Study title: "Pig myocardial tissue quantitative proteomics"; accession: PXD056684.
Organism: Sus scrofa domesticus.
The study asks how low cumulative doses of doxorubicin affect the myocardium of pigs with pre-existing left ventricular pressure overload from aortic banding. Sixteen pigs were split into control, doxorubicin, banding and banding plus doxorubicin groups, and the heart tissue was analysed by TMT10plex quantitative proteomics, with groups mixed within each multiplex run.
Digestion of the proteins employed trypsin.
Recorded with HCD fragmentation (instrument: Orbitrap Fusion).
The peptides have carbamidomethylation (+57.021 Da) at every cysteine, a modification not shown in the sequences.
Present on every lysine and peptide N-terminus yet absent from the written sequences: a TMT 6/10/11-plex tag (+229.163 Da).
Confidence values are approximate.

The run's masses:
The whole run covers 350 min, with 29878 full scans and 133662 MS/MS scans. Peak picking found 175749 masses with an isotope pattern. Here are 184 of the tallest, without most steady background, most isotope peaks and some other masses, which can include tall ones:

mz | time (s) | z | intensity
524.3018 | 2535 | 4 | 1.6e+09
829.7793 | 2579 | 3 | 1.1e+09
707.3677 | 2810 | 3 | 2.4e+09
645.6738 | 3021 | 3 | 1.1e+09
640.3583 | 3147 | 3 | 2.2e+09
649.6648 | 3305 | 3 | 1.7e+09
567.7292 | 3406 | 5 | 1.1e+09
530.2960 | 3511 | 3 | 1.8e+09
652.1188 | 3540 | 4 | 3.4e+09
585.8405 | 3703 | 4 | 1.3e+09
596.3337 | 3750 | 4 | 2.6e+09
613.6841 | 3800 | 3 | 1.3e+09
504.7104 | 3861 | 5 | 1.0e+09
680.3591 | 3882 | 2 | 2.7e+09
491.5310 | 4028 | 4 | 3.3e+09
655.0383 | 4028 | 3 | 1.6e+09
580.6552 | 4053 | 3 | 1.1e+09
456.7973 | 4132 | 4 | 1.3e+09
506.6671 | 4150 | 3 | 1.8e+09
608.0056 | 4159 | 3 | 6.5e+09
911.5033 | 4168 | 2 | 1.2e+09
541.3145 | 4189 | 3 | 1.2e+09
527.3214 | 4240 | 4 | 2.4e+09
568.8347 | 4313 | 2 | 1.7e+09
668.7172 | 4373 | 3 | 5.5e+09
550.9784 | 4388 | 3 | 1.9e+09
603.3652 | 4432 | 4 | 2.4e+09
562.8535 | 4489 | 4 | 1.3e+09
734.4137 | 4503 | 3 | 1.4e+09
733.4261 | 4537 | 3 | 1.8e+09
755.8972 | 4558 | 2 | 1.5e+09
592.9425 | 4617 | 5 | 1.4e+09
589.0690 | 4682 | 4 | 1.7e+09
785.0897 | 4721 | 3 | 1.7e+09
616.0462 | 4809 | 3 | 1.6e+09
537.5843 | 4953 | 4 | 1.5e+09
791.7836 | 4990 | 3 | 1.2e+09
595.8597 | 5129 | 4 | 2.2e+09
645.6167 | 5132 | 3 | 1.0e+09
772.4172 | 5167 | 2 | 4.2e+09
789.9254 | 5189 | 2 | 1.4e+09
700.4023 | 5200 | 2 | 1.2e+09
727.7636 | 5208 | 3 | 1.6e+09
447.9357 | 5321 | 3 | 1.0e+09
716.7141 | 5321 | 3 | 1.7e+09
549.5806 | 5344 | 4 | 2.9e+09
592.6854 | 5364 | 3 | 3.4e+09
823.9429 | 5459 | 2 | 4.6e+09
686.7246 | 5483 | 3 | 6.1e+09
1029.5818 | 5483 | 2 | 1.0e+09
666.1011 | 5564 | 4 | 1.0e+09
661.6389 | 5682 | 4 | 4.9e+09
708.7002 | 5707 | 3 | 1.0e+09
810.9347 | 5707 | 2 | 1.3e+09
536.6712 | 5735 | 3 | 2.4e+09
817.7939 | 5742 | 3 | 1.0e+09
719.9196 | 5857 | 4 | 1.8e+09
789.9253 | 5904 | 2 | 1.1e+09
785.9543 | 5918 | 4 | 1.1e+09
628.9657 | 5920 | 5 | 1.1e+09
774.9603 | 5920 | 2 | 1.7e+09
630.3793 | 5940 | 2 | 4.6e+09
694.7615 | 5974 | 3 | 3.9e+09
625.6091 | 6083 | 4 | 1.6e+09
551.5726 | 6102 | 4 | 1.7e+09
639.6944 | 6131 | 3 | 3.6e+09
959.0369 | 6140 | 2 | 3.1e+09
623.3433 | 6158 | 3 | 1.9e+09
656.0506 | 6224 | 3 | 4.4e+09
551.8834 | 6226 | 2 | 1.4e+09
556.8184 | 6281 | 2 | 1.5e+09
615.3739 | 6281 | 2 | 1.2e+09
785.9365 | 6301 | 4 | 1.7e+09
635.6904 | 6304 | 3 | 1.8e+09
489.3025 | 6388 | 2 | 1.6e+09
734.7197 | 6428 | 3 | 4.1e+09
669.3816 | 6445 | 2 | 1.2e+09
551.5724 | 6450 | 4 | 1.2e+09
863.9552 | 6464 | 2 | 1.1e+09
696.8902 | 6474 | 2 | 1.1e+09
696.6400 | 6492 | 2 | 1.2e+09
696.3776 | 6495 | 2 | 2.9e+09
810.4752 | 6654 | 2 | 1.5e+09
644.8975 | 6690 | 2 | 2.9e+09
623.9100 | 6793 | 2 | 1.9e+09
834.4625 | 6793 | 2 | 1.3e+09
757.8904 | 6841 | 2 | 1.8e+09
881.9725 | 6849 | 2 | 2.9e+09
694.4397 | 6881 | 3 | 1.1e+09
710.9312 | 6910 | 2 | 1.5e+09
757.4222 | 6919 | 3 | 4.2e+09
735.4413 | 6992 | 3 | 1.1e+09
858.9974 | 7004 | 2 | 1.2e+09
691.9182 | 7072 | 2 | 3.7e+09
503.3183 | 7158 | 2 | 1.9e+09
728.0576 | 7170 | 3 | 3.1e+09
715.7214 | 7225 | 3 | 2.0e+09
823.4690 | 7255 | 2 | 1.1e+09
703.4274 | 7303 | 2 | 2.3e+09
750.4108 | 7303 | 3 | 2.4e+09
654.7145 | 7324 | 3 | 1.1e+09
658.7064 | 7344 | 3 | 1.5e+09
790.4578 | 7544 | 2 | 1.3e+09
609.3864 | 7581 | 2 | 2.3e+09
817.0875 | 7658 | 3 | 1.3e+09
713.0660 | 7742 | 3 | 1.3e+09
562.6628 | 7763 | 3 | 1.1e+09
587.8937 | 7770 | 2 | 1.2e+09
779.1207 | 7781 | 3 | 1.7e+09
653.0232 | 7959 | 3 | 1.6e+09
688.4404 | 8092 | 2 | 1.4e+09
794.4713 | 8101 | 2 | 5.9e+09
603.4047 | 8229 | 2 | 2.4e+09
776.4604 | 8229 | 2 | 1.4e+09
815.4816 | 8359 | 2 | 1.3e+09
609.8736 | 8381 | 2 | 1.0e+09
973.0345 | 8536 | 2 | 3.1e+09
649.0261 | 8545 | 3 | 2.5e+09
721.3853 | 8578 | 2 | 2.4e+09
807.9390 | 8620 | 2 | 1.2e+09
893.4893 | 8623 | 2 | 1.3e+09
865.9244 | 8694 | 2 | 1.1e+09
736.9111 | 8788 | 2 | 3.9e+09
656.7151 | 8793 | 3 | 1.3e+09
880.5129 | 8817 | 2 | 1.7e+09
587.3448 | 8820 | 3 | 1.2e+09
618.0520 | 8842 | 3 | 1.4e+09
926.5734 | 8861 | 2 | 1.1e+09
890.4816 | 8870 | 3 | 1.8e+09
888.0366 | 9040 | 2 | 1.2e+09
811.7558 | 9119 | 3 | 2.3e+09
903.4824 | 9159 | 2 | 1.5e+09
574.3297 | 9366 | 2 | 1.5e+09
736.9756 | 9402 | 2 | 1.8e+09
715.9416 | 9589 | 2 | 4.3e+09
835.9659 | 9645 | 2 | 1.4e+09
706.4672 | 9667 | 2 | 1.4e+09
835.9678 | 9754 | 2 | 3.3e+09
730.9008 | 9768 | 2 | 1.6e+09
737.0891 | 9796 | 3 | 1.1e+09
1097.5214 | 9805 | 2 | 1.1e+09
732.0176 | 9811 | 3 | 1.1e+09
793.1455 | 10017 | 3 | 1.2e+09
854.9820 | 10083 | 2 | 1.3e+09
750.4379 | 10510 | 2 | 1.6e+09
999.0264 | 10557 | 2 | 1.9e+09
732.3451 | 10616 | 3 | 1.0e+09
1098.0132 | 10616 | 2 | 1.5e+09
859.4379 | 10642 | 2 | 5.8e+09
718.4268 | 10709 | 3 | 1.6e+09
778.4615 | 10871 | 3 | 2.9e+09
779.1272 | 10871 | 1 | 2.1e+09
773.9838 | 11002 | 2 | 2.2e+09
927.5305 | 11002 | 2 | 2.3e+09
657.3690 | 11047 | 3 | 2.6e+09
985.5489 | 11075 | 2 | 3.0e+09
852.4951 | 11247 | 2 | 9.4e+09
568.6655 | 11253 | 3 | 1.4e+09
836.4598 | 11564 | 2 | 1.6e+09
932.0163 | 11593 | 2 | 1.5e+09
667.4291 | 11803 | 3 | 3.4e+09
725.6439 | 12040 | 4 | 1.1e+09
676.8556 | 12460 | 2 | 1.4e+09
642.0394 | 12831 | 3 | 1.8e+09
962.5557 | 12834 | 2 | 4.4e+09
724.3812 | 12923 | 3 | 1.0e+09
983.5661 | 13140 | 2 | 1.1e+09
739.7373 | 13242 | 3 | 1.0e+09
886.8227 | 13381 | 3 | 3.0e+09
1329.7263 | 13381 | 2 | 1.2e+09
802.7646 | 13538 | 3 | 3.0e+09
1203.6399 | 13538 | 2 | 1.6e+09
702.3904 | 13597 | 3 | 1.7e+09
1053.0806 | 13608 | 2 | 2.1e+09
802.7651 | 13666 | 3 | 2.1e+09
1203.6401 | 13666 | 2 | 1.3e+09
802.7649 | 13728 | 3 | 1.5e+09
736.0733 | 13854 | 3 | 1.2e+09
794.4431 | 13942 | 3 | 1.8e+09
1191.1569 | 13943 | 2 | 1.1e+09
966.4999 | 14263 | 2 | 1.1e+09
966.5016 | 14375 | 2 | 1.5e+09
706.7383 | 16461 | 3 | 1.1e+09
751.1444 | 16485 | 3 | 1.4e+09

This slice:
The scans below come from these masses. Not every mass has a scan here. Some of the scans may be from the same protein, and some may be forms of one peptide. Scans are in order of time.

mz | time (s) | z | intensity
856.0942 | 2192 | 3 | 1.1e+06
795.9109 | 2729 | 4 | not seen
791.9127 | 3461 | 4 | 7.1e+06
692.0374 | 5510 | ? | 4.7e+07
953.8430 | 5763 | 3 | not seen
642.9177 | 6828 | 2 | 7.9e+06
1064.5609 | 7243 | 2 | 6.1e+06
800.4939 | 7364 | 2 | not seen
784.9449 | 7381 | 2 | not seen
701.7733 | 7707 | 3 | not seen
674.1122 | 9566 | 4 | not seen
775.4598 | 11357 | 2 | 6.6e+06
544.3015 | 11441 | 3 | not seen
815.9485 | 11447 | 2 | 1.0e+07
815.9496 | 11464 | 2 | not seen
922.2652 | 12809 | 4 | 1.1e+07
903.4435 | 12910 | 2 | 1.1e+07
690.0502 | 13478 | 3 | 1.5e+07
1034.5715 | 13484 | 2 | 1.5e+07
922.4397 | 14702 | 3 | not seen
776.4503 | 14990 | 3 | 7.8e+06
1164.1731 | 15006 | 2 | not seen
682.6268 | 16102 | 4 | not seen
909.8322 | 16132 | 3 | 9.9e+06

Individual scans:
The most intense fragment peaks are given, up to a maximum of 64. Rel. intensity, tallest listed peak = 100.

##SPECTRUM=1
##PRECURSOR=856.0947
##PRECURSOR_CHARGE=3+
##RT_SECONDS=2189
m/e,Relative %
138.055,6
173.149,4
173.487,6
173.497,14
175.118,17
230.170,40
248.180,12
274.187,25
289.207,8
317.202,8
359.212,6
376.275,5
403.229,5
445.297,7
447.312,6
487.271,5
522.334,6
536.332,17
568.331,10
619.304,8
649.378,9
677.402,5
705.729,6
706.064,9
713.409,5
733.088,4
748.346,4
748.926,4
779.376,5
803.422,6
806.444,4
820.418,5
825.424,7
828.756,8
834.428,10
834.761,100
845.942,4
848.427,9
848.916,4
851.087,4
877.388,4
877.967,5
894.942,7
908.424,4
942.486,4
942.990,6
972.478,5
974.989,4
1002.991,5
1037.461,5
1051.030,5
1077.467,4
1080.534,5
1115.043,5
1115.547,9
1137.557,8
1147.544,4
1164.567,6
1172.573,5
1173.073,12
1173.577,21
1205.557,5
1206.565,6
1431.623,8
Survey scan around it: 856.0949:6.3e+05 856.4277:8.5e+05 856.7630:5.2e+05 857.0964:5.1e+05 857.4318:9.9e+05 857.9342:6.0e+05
Matches:
#1 SM[Oxidation]VNTKPEQAEEESEEVR: near certain
Identified fragments: y1 = 175.118 | y2 = 274.187 | y3 = 403.229 | y5 = 619.304 | y6 = 748.346 | y7 = 877.388 | y9 = 1077.467 | y12 = 1431.623 | y13++ = 894.942 | b1 = 317.202 | b6++ = 568.331 | a1 = 289.207 | parent-CH4SO+++ = 834.761 | cleaved tag = 230.170

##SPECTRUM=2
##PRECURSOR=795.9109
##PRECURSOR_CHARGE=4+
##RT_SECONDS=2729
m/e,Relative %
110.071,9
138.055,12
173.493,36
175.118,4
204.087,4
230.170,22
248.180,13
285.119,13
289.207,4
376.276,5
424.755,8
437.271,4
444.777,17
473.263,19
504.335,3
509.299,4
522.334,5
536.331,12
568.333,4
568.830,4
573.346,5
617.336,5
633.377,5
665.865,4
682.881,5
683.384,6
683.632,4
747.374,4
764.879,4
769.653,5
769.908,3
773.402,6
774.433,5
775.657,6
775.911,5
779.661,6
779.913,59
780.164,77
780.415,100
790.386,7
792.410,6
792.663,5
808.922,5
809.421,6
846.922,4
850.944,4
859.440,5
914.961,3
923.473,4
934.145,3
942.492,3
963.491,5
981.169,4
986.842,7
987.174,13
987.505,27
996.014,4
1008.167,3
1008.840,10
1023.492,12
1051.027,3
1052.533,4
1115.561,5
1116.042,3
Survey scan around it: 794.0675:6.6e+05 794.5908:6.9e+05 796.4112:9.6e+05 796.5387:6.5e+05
Matches:
#1 SM[Oxidation]VNTKPEQAEEESEEVREQK: very likely
Identified fragments: y1 = 376.276 | y2 = 504.335 | y3 = 633.377 | y5++ = 444.777 | y6++ = 509.299 | y8++ = 617.336 | y15++ = 1023.492 | b6++ = 568.333 | a1 = 289.207 | parent-CH4SO++++ = 779.913 | cleaved tag = 230.170 | b6++ isotope = 568.830 | parent-CH4SO++++ isotope = 780.164 | parent-CH4SO++++ 2nd isotope = 780.415

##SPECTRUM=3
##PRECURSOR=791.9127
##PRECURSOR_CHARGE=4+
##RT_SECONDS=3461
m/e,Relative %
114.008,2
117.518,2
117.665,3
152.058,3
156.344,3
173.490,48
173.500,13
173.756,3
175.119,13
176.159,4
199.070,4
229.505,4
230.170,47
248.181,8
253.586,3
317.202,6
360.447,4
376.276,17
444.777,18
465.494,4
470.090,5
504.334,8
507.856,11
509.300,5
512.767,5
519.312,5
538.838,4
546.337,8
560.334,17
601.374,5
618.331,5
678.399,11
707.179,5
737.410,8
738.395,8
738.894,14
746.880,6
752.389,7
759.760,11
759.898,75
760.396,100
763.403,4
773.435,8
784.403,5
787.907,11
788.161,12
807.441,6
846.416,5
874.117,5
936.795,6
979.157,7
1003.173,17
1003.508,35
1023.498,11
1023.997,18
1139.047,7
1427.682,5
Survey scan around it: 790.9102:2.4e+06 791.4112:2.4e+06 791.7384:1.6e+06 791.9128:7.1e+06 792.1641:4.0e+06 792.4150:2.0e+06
Relative to scan 2, this peptide measures about 15.99 Da lighter. The peaks in common include scan 2's y1, y2, y5++, y6++ and y15++. Moved by the same mass, divided by the ion's charge: scan 2's b6++ to 560.334.
Matches:
#1 SMVNTKPEQAEEESEEVREQK: very likely
Identified fragments: y1 = 376.276 | y2 = 504.334 | y5++ = 444.777 | y6++ = 509.300 | y12++ = 846.416 | y15++ = 1023.498 | b1 = 317.202 | b6++ = 560.334 | b9++ = 737.410 | b16++ = 1139.047 | a3 = 519.312 | cleaved tag = 230.170 | y15++ isotope = 1023.997

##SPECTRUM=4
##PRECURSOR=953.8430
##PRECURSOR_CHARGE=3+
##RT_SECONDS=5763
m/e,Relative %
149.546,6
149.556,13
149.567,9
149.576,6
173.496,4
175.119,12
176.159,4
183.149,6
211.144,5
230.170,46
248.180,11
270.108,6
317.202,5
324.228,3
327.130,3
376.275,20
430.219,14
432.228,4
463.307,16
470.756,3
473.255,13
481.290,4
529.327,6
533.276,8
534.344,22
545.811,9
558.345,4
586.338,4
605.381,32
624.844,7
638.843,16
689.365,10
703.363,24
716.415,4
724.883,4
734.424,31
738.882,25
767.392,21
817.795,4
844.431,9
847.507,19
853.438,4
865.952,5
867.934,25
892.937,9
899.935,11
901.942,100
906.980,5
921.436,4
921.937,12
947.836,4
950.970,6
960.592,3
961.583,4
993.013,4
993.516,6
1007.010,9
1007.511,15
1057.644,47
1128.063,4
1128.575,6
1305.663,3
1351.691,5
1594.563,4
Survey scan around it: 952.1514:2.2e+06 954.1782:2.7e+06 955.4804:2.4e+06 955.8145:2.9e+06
Matches:
#1 SSEAKEGEEAGPGDPLLEAASK: near certain
Identified fragments: y1 = 376.275 | y2 = 463.307 | y3 = 534.344 | y4 = 605.381 | y5 = 734.424 | y6 = 847.507 | y7 = 960.592 | y8 = 1057.644 | y8++ = 529.327 | b1 = 317.202 | b3 = 533.276 | b5++ = 481.290 | b6++ = 545.811 | b8++ = 638.843 | b9++ = 703.363 | b10++ = 738.882 | b11++ = 767.392 | b13++ = 844.431 | b14++ = 901.942 | b16++ = 1007.010 | y5-H2O = 716.415 | b14-H2O++ = 892.937 | parent-H2O+++ = 947.836 | int PL-CO = 183.149 | int PL = 211.144 | int PGD = 270.108 | int PLL = 324.228 | int GPGD = 327.130 | int EAK = 558.345 | cleaved tag = 230.170 | b16++ isotope = 1007.511

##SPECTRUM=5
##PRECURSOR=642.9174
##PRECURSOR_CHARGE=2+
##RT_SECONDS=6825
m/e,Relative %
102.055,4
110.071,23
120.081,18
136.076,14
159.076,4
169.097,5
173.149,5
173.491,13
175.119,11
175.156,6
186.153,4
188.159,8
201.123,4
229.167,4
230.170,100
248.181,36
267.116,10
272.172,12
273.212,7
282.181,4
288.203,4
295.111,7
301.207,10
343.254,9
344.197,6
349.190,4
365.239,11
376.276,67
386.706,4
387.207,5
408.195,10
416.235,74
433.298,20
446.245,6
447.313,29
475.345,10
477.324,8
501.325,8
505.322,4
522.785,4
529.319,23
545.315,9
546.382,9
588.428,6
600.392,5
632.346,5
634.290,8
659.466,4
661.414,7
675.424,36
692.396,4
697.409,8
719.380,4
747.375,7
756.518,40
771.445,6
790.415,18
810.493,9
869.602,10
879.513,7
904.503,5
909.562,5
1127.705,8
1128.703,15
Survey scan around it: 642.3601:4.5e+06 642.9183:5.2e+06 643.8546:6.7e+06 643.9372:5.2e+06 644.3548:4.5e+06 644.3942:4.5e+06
Matches:
#1 ADIPALVK: near certain
Identified fragments: y1 = 376.276 | y2 = 475.345 | y3 = 588.428 | y4 = 659.466 | y5 = 756.518 | y6 = 869.602 | b1 = 301.207 | b2 = 416.235 | b3 = 529.319 | b5 = 697.409 | b6 = 810.493 | b7 = 909.562 | a1 = 273.212 | a3 = 501.325 | int IPA = 282.181 | cleaved tag = 230.170

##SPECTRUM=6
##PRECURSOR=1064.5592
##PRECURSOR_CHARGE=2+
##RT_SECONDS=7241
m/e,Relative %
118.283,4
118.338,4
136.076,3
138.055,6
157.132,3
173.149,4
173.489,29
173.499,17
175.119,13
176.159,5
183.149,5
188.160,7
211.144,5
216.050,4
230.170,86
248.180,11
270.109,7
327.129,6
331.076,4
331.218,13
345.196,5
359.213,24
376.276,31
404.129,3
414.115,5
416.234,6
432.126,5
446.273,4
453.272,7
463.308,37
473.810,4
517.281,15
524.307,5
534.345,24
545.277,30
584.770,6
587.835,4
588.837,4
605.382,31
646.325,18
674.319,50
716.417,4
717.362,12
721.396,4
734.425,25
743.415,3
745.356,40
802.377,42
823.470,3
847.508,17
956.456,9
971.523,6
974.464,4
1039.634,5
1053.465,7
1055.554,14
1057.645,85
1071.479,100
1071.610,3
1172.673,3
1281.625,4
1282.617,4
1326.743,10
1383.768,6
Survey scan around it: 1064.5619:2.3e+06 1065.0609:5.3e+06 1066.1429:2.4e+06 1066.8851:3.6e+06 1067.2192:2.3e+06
Relative to scan 4, this peptide measures about 731.40 Da lighter. Recurring here: scan 4's y1, y2, y3, y4, y5, y6 and y8.
Matches:
#1 EGEEAGPGDPLLEAASK: near certain
Identified fragments: y1 = 376.276 | y2 = 463.308 | y3 = 534.345 | y4 = 605.382 | y5 = 734.425 | y6 = 847.508 | y8 = 1057.645 | y9 = 1172.673 | y11 = 1326.743 | y12 = 1383.768 | b1 = 359.213 | b2 = 416.234 | b3 = 545.277 | b4 = 674.319 | b5 = 745.356 | b6 = 802.377 | b8 = 956.456 | b9 = 1071.479 | b11 = 1281.625 | y5-H2O = 716.417 | y8-H2O = 1039.634 | b9-H2O = 1053.465 | a1 = 331.218 | a3 = 517.281 | a4 = 646.325 | a5 = 717.362 | parent-H2O++ = 1055.554 | int PL-CO = 183.149 | int PL = 211.144 | int PGD = 270.109 | int GPGD = 327.129 | int PLLE = 453.272 | int PLLEA = 524.307 | cleaved tag = 230.170 | b11 isotope = 1282.617

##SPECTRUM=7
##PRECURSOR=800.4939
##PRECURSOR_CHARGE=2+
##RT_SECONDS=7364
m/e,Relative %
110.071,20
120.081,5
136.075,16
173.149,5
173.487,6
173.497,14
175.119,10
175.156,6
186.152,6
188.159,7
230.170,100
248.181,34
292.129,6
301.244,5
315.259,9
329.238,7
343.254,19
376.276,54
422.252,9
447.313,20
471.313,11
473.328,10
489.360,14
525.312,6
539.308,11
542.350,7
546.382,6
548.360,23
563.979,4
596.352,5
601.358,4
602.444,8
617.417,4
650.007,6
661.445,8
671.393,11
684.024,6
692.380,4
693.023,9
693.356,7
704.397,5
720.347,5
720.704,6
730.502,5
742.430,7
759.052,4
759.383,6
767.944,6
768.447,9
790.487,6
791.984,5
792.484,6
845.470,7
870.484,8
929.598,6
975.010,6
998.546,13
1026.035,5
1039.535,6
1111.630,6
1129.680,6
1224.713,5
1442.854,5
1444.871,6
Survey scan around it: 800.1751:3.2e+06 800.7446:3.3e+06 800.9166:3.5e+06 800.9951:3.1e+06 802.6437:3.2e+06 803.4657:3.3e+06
Matches:
#1 LQAEAQQLLK: near certain
Identified fragments: y1 = 376.276 | y2 = 489.360 | y3 = 602.444 | y4 = 730.502 | y6 = 929.598 | y8 = 1129.680 | b1 = 343.254 | b2 = 471.313 | b3 = 542.350 | b4 = 671.393 | b5 = 742.430 | b6 = 870.484 | b7 = 998.546 | b8 = 1111.630 | b9 = 1224.713 | a1 = 315.259 | parent-NH3++ = 791.984 | cleaved tag = 230.170 | parent-NH3++ isotope = 792.484

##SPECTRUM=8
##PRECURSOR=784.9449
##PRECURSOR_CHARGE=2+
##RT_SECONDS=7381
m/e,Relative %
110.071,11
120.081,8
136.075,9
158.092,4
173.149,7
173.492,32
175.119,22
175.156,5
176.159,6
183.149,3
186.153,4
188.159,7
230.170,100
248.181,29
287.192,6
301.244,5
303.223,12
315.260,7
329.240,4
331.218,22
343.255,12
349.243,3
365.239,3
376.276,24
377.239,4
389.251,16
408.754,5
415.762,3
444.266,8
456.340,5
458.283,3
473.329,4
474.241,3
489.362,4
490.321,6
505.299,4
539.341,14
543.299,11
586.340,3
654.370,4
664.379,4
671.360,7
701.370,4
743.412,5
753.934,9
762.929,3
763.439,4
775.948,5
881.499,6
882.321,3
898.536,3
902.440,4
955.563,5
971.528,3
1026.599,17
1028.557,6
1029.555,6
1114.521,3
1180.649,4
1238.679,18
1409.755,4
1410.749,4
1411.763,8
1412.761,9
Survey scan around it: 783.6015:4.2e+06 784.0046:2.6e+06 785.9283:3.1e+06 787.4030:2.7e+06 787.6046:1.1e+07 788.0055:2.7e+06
Matches:
#1 TPDAGPILADTLR: near certain
Identified fragments: y1 = 175.119 | y3 = 389.251 | y8 = 898.536 | y9 = 955.563 | y10 = 1026.599 | y12 = 1238.679 | b1 = 331.218 | b3 = 543.299 | b5 = 671.360 | b7 = 881.499 | b10 = 1180.649 | y1-NH3 = 158.092 | a1 = 303.223 | parent-H2O++ = 775.948 | cleaved tag = 230.170
Likely co-fragmented peptide: LGADDVIDYK (2+, m/z 783.94): y1 = 376.276 | y2 = 539.341 | b4 = 586.340 | y3 = 654.370 | b5 = 701.370 | b8 = 1028.557

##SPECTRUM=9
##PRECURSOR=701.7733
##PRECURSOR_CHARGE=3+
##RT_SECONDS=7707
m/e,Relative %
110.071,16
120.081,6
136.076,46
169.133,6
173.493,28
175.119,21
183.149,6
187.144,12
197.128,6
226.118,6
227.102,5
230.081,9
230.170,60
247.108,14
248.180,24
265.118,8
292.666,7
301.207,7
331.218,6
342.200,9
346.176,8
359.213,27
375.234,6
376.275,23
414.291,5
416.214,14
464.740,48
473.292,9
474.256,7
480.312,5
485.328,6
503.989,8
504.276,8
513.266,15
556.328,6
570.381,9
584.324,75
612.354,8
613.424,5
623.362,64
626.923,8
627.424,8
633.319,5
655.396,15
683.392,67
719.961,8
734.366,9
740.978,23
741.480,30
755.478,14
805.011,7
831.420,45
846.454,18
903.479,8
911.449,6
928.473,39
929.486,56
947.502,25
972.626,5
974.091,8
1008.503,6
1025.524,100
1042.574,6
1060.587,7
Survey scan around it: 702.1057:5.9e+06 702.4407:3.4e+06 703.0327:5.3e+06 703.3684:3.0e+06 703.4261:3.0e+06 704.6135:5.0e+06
Matches:
#1 AIKPTLGLIDPLHTR: very likely
Identified fragments: y1 = 175.119 | y5 = 623.362 | b1 = 301.207 | b2 = 414.291 | b5++ = 485.328 | b7++ = 570.381 | b8++ = 626.923 | b10++ = 740.978 | Imm-H = 110.071 | cleaved tag = 230.170 | b8++ isotope = 627.424 | b10++ isotope = 741.480

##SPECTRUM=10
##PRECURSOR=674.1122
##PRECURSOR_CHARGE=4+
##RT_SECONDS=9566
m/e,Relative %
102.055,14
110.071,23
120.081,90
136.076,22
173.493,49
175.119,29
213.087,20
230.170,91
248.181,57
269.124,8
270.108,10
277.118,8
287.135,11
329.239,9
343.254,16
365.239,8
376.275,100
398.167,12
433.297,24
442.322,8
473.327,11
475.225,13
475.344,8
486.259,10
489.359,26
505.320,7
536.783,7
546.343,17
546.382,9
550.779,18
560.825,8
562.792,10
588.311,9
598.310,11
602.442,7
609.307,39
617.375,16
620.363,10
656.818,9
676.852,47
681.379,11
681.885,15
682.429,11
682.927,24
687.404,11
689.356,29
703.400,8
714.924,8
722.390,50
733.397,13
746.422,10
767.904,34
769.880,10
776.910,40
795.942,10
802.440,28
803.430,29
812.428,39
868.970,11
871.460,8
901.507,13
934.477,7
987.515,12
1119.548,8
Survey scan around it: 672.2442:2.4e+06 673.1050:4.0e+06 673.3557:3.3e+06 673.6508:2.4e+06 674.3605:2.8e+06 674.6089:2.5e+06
Matches:
#1 LAPRPQSEEDLSALFEASM[Oxidation]K: very likely
Identified fragments: y1 = 376.275 | y4 = 681.379 | b1 = 343.254 | b10++ = 676.852 | b11++ = 733.397 | b12++ = 776.910 | b13++ = 812.428 | b14++ = 868.970 | y3-CH4SO = 546.343 | y5-CH4SO = 746.422 | y8-NH3++ = 562.792 | b12-H2O++ = 767.904 | b13-H2O++ = 803.430 | Imm-E = 102.055 | Imm-F = 120.081 | cleaved tag = 230.170

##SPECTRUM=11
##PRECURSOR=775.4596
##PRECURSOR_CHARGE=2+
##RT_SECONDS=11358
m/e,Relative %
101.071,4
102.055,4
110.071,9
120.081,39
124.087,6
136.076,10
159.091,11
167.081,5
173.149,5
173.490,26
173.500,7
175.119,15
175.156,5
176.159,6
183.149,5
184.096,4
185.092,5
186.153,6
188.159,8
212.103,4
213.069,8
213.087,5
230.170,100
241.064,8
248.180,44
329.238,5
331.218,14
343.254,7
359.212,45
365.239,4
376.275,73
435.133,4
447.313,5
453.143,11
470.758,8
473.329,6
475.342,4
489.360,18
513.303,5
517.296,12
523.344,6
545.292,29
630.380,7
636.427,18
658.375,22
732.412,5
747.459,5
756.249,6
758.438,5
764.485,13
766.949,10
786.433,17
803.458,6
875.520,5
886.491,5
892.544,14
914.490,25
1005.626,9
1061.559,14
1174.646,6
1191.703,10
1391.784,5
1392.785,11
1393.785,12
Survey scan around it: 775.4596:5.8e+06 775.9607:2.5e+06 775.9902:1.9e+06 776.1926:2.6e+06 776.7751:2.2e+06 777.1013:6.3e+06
Matches:
#1 EWLQQFIK: near certain
Identified fragments: y1 = 376.275 | y2 = 489.360 | y3 = 636.427 | y4 = 764.485 | y5 = 892.544 | y6 = 1005.626 | y7 = 1191.703 | b1 = 359.212 | b2 = 545.292 | b3 = 658.375 | b4 = 786.433 | b5 = 914.490 | b6 = 1061.559 | b7 = 1174.646 | y4-NH3 = 747.459 | y5-NH3 = 875.520 | a1 = 331.218 | a2 = 517.296 | a3 = 630.380 | a4 = 758.438 | a5 = 886.491 | parent-NH3++ = 766.949 | Imm-Q = 101.071 | Imm-E = 102.055 | Imm-F = 120.081 | Imm-W = 159.091 | cleaved tag = 230.170

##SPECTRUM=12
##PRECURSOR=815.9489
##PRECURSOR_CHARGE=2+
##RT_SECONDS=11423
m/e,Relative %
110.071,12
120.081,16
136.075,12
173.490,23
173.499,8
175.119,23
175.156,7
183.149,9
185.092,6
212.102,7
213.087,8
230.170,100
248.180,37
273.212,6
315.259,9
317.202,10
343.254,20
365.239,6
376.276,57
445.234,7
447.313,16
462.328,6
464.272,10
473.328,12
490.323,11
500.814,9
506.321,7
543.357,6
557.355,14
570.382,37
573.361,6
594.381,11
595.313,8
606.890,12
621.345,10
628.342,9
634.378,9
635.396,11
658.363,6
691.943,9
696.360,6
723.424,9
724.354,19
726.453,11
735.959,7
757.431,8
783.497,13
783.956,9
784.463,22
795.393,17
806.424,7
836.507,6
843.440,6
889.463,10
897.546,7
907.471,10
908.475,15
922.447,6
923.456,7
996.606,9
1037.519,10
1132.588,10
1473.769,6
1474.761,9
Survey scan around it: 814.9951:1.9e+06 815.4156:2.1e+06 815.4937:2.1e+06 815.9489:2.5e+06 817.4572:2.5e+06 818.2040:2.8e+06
Matches:
#1 SFMEAIEFAK: near certain
Identified fragments: y1 = 376.276 | y2 = 447.313 | y3 = 594.381 | y4 = 723.424 | y5 = 836.507 | b1 = 317.202 | b2 = 464.272 | b3 = 595.313 | b4 = 724.354 | b5 = 795.393 | b6 = 908.475 | b7 = 1037.519 | a4 = 696.360 | Imm-F = 120.081 | cleaved tag = 230.170

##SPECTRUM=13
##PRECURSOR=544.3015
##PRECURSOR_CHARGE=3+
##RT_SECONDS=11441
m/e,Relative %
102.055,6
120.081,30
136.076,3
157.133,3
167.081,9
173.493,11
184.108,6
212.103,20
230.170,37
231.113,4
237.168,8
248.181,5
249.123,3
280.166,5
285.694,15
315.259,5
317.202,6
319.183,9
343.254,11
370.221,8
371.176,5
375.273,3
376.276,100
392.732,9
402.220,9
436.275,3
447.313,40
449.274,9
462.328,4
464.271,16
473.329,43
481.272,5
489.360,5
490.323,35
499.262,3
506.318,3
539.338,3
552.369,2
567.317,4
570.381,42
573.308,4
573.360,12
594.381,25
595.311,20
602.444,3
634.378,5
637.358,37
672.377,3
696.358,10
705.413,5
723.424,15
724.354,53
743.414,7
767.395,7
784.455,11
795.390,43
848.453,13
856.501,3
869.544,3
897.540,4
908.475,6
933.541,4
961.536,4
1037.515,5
The same neutral mass as scan 12, at another charge and at about the same time. The peaks in common include that scan's b4, b5, b6, b7, y1, y2, y3 and y4.
Matches:
#1 SFMEAIEFAK: near certain
Identified fragments: y1 = 376.276 | y2 = 447.313 | y3 = 594.381 | y4 = 723.424 | b1 = 317.202 | b2 = 464.271 | b3 = 595.311 | b4 = 724.354 | b5 = 795.390 | b6 = 908.475 | b7 = 1037.515 | y4-H2O = 705.413 | a2 = 436.275 | a3 = 567.317 | a4 = 696.358 | a5 = 767.395 | Imm-E = 102.055 | Imm-F = 120.081 | cleaved tag = 230.170

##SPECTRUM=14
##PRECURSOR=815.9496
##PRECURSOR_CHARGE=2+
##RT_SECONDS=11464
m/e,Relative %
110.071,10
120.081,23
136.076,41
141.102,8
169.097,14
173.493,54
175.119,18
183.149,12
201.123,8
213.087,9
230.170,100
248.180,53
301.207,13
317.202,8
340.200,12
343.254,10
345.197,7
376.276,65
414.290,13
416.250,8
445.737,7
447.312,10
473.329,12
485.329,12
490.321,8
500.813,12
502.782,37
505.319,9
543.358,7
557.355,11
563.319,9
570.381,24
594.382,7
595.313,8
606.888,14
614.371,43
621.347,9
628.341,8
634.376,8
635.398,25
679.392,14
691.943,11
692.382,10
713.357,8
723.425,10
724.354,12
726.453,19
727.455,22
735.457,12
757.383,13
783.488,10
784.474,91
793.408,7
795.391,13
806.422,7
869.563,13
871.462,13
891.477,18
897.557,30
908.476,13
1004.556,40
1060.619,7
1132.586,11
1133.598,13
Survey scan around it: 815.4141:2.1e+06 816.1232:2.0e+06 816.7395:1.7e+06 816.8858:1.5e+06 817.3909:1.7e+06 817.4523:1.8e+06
The same precursor as scan 12. Recurring here: that scan's b3, b4, b5, b6, y1, y2, y3 and y4.
Matches:
#1 SFMEAIEFAK: very likely
Identified fragments: y1 = 376.276 | y2 = 447.312 | y3 = 594.382 | y4 = 723.425 | b1 = 317.202 | b3 = 595.313 | b4 = 724.354 | b5 = 795.391 | b6 = 908.476 | Imm-F = 120.081 | cleaved tag = 230.170

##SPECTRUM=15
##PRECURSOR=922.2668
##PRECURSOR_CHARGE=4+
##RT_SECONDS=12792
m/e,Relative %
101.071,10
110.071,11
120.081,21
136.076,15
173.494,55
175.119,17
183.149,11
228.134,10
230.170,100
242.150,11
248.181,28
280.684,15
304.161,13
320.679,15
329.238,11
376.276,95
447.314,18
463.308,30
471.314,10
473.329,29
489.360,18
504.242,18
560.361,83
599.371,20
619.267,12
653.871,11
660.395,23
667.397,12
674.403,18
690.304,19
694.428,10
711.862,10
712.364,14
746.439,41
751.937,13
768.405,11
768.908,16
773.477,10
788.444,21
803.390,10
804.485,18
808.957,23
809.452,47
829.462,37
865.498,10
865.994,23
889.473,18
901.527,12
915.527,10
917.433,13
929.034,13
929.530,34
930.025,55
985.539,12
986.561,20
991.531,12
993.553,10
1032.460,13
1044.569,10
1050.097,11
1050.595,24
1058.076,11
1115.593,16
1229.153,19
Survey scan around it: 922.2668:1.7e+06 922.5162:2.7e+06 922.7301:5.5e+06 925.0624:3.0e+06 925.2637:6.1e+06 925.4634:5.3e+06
Matches:
#1 LQQFPGGSVDLQKEEN[Deamidated]GLGILTLNNPSK via the M+1 peak: very likely
Identified fragments: y1 = 376.276 | y2 = 463.308 | y3 = 560.361 | y3++ = 280.684 | y4 = 674.403 | y5 = 788.444 | y6 = 901.527 | b2 = 471.314 | b3 = 599.371 | b4 = 746.439 | b8 = 1044.569 | b13++ = 929.034 | b14++ = 993.553 | b15++ = 1058.076 | b16++ = 1115.593 | b19++ = 1229.153 | int GLG = 228.134 | Imm-Q = 101.071 | Imm-F = 120.081 | cleaved tag = 230.170 | b13++ isotope = 929.530 | b13++ 2nd isotope = 930.025

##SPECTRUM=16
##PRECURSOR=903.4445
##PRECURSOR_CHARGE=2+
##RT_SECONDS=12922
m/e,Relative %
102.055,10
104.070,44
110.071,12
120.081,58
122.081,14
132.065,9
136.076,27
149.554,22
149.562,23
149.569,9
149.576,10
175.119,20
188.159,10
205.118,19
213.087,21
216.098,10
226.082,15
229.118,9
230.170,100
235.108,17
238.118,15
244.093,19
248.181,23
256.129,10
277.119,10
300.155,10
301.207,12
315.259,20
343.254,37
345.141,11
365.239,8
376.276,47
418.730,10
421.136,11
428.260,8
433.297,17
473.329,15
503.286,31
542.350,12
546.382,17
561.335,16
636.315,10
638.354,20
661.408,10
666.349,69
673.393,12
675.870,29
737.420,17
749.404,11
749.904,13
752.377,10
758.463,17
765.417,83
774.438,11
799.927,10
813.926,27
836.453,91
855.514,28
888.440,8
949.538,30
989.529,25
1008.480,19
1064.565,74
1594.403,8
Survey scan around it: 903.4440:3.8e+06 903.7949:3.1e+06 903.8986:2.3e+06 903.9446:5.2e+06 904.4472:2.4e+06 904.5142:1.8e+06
Matches: none found

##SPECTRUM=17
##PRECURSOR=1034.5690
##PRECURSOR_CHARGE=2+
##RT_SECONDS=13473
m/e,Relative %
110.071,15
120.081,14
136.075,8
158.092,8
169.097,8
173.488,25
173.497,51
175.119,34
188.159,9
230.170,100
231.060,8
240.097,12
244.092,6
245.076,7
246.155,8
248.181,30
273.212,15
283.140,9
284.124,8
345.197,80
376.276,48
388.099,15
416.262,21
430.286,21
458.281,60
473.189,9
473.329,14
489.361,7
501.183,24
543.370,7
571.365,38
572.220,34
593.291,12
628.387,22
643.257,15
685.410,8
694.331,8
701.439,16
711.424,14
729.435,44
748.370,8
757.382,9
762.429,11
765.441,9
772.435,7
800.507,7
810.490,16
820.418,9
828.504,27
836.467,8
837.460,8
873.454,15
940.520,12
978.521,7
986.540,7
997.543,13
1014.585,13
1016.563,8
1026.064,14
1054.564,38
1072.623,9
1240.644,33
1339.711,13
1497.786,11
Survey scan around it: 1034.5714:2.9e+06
Matches:
#1 DLLGTVWGGPANLEAVAR: near certain
Identified fragments: y1 = 175.119 | y2 = 246.155 | y4 = 416.262 | y7 = 772.435 | y9 = 940.520 | y10 = 997.543 | y11 = 1054.564 | y12 = 1240.644 | y13 = 1339.711 | y15 = 1497.786 | b1 = 345.197 | b2 = 458.281 | b3 = 571.365 | b4 = 628.387 | b5 = 729.435 | b6 = 828.504 | b7 = 1014.585 | y1-NH3 = 158.092 | b5-H2O = 711.424 | b6-H2O = 810.490 | a2 = 430.286 | a3 = 543.370 | a5 = 701.439 | a6 = 800.507 | parent-NH3++ = 1026.064 | int PA = 169.097 | int PAN = 283.140 | cleaved tag = 230.170

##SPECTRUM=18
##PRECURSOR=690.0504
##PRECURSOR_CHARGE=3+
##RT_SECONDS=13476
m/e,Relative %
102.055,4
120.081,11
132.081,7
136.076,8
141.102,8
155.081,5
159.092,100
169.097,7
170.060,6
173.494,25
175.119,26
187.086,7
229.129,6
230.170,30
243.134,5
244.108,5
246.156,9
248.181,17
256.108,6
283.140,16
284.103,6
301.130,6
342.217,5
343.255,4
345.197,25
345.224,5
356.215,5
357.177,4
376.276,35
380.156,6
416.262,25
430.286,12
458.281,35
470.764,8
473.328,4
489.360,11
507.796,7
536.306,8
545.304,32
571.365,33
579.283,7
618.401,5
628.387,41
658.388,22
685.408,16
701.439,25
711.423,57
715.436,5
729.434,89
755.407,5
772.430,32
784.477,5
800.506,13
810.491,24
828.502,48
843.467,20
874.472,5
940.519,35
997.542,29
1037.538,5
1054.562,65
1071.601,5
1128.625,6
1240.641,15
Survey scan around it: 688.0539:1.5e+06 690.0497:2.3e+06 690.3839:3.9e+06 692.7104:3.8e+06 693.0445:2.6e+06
Same neutral mass as scan 17, at another charge and at about the same time. The peaks in common include that scan's y1, y2, y4, y7, y9, y10, y11 and y12.
Matches:
#1 DLLGTVWGGPANLEAVAR: near certain
Identified fragments: y1 = 175.119 | y2 = 246.156 | y3 = 345.224 | y4 = 416.262 | y5 = 545.304 | y6 = 658.388 | y7 = 772.430 | y8 = 843.467 | y9 = 940.519 | y9++ = 470.764 | y10 = 997.542 | y11 = 1054.562 | y12 = 1240.641 | b1 = 345.197 | b2 = 458.281 | b3 = 571.365 | b4 = 628.387 | b5 = 729.434 | b6 = 828.502 | b8 = 1071.601 | b9 = 1128.625 | y2-NH3 = 229.129 | y7-NH3 = 755.407 | y11-NH3 = 1037.538 | b5-H2O = 711.423 | b6-H2O = 810.491 | a2 = 430.286 | a5 = 701.439 | a6 = 800.506 | int PA-CO = 141.102 | int GP = 155.081 | int PA = 169.097 | int LE = 243.134 | int WG = 244.108 | int PAN = 283.140 | int WGG = 301.130 | int NLE = 357.177 | Imm-E = 102.055 | Imm-W = 159.092 | cleaved tag = 230.170

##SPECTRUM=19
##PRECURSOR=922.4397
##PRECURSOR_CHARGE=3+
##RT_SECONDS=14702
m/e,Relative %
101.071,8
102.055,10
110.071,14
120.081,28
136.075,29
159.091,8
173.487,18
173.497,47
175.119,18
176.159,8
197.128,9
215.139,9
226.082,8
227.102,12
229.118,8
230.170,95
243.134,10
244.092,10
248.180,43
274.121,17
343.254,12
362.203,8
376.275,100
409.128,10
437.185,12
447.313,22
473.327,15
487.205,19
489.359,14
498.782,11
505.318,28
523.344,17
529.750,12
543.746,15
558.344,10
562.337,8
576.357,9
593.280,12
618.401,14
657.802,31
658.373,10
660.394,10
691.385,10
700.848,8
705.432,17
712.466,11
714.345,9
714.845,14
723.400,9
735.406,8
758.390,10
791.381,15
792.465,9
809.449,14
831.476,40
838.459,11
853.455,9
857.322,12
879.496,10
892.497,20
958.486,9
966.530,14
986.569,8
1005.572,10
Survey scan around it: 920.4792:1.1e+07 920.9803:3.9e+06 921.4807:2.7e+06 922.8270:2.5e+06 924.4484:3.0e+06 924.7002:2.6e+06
Matches: unassigned

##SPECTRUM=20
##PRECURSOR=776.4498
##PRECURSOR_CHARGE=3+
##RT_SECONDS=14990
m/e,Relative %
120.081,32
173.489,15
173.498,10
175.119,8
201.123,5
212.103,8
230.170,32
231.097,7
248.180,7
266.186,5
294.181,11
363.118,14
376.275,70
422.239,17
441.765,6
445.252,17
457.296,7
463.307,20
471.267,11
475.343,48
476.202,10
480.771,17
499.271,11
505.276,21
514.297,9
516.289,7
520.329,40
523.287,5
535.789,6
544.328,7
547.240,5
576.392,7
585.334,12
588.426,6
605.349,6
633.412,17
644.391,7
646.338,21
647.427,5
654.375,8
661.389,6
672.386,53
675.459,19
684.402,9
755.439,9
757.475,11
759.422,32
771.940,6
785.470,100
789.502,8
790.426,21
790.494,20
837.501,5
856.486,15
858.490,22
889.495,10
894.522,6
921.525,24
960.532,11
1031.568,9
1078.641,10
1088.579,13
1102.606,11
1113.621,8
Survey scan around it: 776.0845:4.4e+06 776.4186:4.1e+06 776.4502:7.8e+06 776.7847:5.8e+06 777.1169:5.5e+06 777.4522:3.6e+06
Matches:
#1 NLSQLPPVQTVMDSLVK: near certain
Identified fragments: y1 = 376.275 | y2 = 475.343 | y3 = 588.426 | y4 = 675.459 | y6 = 921.525 | y12++ = 771.940 | b2 = 457.296 | b3 = 544.328 | b4 = 672.386 | b5 = 785.470 | b8 = 1078.641 | b4-H2O = 654.375 | a4 = 644.391 | a5 = 757.475 | int PPV = 294.181 | int PPVQ = 422.239 | int PPVQT = 523.287 | cleaved tag = 230.170
Likely co-fragmented peptide: GPDFLVTEVENGGFLGSK (3+, m/z 775.42): y2 = 463.307 | b3 = 499.271 | y3 = 520.329 | y4 = 633.412 | b4 = 646.338 | b5 = 759.422 | y6 = 837.501 | b6 = 858.490 | y7 = 894.522 | b8 = 1088.579

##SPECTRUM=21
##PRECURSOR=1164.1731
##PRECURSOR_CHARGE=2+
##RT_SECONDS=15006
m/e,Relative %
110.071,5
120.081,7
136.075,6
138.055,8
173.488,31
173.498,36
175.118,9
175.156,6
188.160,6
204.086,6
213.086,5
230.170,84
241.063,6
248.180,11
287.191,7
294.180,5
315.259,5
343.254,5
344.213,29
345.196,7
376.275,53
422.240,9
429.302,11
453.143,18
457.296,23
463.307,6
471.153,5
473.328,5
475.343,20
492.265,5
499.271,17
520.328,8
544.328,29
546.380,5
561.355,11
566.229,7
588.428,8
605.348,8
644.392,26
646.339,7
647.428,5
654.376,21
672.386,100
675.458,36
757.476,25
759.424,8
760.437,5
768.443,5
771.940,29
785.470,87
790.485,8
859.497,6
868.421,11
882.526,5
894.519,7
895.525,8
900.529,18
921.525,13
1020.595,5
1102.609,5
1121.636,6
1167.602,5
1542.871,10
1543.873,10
The same neutral mass as scan 20, at another charge and at about the same time. Recurring here: that scan's b4, b5, y1, y2, y3, y4, y6 and y12++.
Matches:
#1 NLSQLPPVQTVMDSLVK: near certain
Identified fragments: y1 = 376.275 | y2 = 475.343 | y3 = 588.428 | y4 = 675.458 | y5 = 790.485 | y6 = 921.525 | y7 = 1020.595 | y8 = 1121.636 | y12 = 1542.871 | y12++ = 771.940 | b1 = 344.213 | b2 = 457.296 | b3 = 544.328 | b4 = 672.386 | b5 = 785.470 | b6 = 882.526 | b4-H2O = 654.376 | b5-NH3 = 768.443 | a2 = 429.302 | a4 = 644.392 | a5 = 757.476 | int PPV = 294.180 | int PPVQ = 422.240 | cleaved tag = 230.170 | y12 isotope = 1543.873

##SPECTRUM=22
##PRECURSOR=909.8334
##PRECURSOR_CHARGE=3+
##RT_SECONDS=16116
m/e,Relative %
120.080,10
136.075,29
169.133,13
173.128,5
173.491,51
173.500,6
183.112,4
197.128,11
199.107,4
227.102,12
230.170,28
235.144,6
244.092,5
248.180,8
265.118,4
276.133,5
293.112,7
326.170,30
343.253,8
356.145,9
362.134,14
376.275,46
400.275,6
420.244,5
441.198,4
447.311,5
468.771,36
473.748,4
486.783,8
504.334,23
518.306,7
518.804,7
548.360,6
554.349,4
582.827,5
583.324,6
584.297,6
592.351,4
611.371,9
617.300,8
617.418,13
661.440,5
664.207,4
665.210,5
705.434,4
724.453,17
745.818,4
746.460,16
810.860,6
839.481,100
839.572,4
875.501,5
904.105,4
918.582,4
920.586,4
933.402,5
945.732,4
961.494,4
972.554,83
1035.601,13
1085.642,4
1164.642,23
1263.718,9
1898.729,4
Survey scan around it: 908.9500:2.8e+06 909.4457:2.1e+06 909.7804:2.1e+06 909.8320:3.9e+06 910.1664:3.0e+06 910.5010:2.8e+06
Matches:
#1 LGPGGLDPVEVYESLPEELQK: near certain
Identified fragments: y1 = 376.275 | y2 = 504.334 | y3 = 617.418 | y4 = 746.460 | y5 = 875.501 | y6 = 972.554 | y6++ = 486.783 | y7 = 1085.642 | b1 = 343.253 | b2 = 400.275 | b4 = 554.349 | b5 = 611.371 | b6 = 724.453 | b7 = 839.481 | b9 = 1035.601 | b10 = 1164.642 | b11 = 1263.718 | int PV-CO = 169.133 | int PV = 197.128 | int PE-CO = 199.107 | int PE = 227.102 | int YE-CO = 265.118 | int YE = 293.112 | int LDP = 326.170 | int PEE = 356.145 | int DPVE = 441.198 | Imm-Y = 136.075 | cleaved tag = 230.170

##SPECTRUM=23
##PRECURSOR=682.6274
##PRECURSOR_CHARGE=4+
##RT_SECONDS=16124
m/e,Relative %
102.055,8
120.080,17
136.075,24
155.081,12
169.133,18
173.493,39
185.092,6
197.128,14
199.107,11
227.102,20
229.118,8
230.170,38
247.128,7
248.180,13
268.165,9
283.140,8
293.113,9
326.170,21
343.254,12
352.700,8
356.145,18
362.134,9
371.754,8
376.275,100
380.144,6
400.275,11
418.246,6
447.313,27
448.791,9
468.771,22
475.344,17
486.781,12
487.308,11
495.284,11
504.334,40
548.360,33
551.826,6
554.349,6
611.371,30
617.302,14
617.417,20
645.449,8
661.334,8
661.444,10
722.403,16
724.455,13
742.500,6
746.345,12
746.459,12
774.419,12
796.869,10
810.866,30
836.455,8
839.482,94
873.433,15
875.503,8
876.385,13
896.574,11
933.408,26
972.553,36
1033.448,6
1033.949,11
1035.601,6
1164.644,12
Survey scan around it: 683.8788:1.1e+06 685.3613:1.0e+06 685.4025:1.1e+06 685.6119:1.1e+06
Same neutral mass as scan 22, at another charge and at about the same time. The peaks in common include that scan's b10, y1, y2, y3, y4, y5, y6 and y6++.
Matches:
#1 LGPGGLDPVEVYESLPEELQK: near certain
Identified fragments: y1 = 376.275 | y2 = 504.334 | y3 = 617.417 | y4 = 746.459 | y5 = 875.503 | y6 = 972.553 | y6++ = 486.781 | b1 = 343.254 | b2 = 400.275 | b4 = 554.349 | b5 = 611.371 | b6 = 724.455 | b7 = 839.482 | b9 = 1035.601 | b10 = 1164.644 | y2-NH3 = 487.308 | int GP = 155.081 | int PV-CO = 169.133 | int PV = 197.128 | int PE-CO = 199.107 | int PE = 227.102 | int LD = 229.118 | int YE = 293.113 | int LDP = 326.170 | int PEE = 356.145 | int YES-H2O = 362.134 | int YES = 380.144 | Imm-E = 102.055 | Imm-Y = 136.075 | cleaved tag = 230.170

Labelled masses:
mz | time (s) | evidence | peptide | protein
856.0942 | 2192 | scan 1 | SM[Oxidation]VNTKPEQAEEESEEVR | CDC37
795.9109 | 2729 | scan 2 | SM[Oxidation]VNTKPEQAEEESEEVREQK | CDC37
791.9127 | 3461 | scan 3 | SMVNTKPEQAEEESEEVREQK | CDC37
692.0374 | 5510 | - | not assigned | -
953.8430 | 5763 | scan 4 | SSEAKEGEEAGPGDPLLEAASK | CDC37
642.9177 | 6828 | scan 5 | ADIPALVK | ADHFE1
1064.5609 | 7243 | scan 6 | EGEEAGPGDPLLEAASK | CDC37
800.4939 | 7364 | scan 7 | LQAEAQQLLK | CDC37
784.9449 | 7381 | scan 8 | TPDAGPILADTLR | ADHFE1
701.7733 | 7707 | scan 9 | AIKPTLGLIDPLHTR | ADHFE1
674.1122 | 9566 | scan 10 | LAPRPQSEEDLSALFEASM[Oxidation]K | ADHFE1
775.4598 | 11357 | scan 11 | EWLQQFIK | ECHDC1
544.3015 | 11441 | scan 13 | SFMEAIEFAK | ADHFE1
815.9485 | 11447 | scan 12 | SFMEAIEFAK | ADHFE1
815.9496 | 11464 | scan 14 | SFMEAIEFAK | ADHFE1
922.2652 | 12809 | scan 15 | LQQFPGGSVDLQKEEN[Deamidated]GLGILTLNNPSK via the M+1 peak | ECHDC1
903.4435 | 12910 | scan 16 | not assigned | -
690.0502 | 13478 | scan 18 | DLLGTVWGGPANLEAVAR | ECHDC1
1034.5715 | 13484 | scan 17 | DLLGTVWGGPANLEAVAR | ECHDC1
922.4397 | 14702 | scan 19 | not assigned | -
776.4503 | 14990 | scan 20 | NLSQLPPVQTVMDSLVK | ADHFE1
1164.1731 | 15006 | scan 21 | NLSQLPPVQTVMDSLVK | ADHFE1
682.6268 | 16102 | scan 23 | LGPGGLDPVEVYESLPEELQK | CDC37
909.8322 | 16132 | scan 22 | LGPGGLDPVEVYESLPEELQK | CDC37

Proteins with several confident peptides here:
- Scans 1, 2, 3, 4, 6, 7, 22 and 23: 6 peptides of Hsp90 co-chaperone Cdc37 (CDC37, A0A8D0TK45). These scans cover residues 86-95, 129-149, 289-309 and 350-371 of its 380 residues.
- Scans 5, 8, 9, 10, 12, 13, 14, 20 and 21: 6 peptides of Hydroxyacid-oxoacid transhydrogenase, mitochondrial (ADHFE1, A0A4X1UXS0). These scans cover residues 132-148, 167-176, 264-278, 445-457, 477-484 and 495-514 of its 516 residues.
- Scans 11, 15, 17 and 18: 3 peptides of Ethylmalonyl-CoA decarboxylase (ECHDC1, A0A4X1UC77). These scans cover residues 46-73, 246-253 and 283-300 of its 306 residues.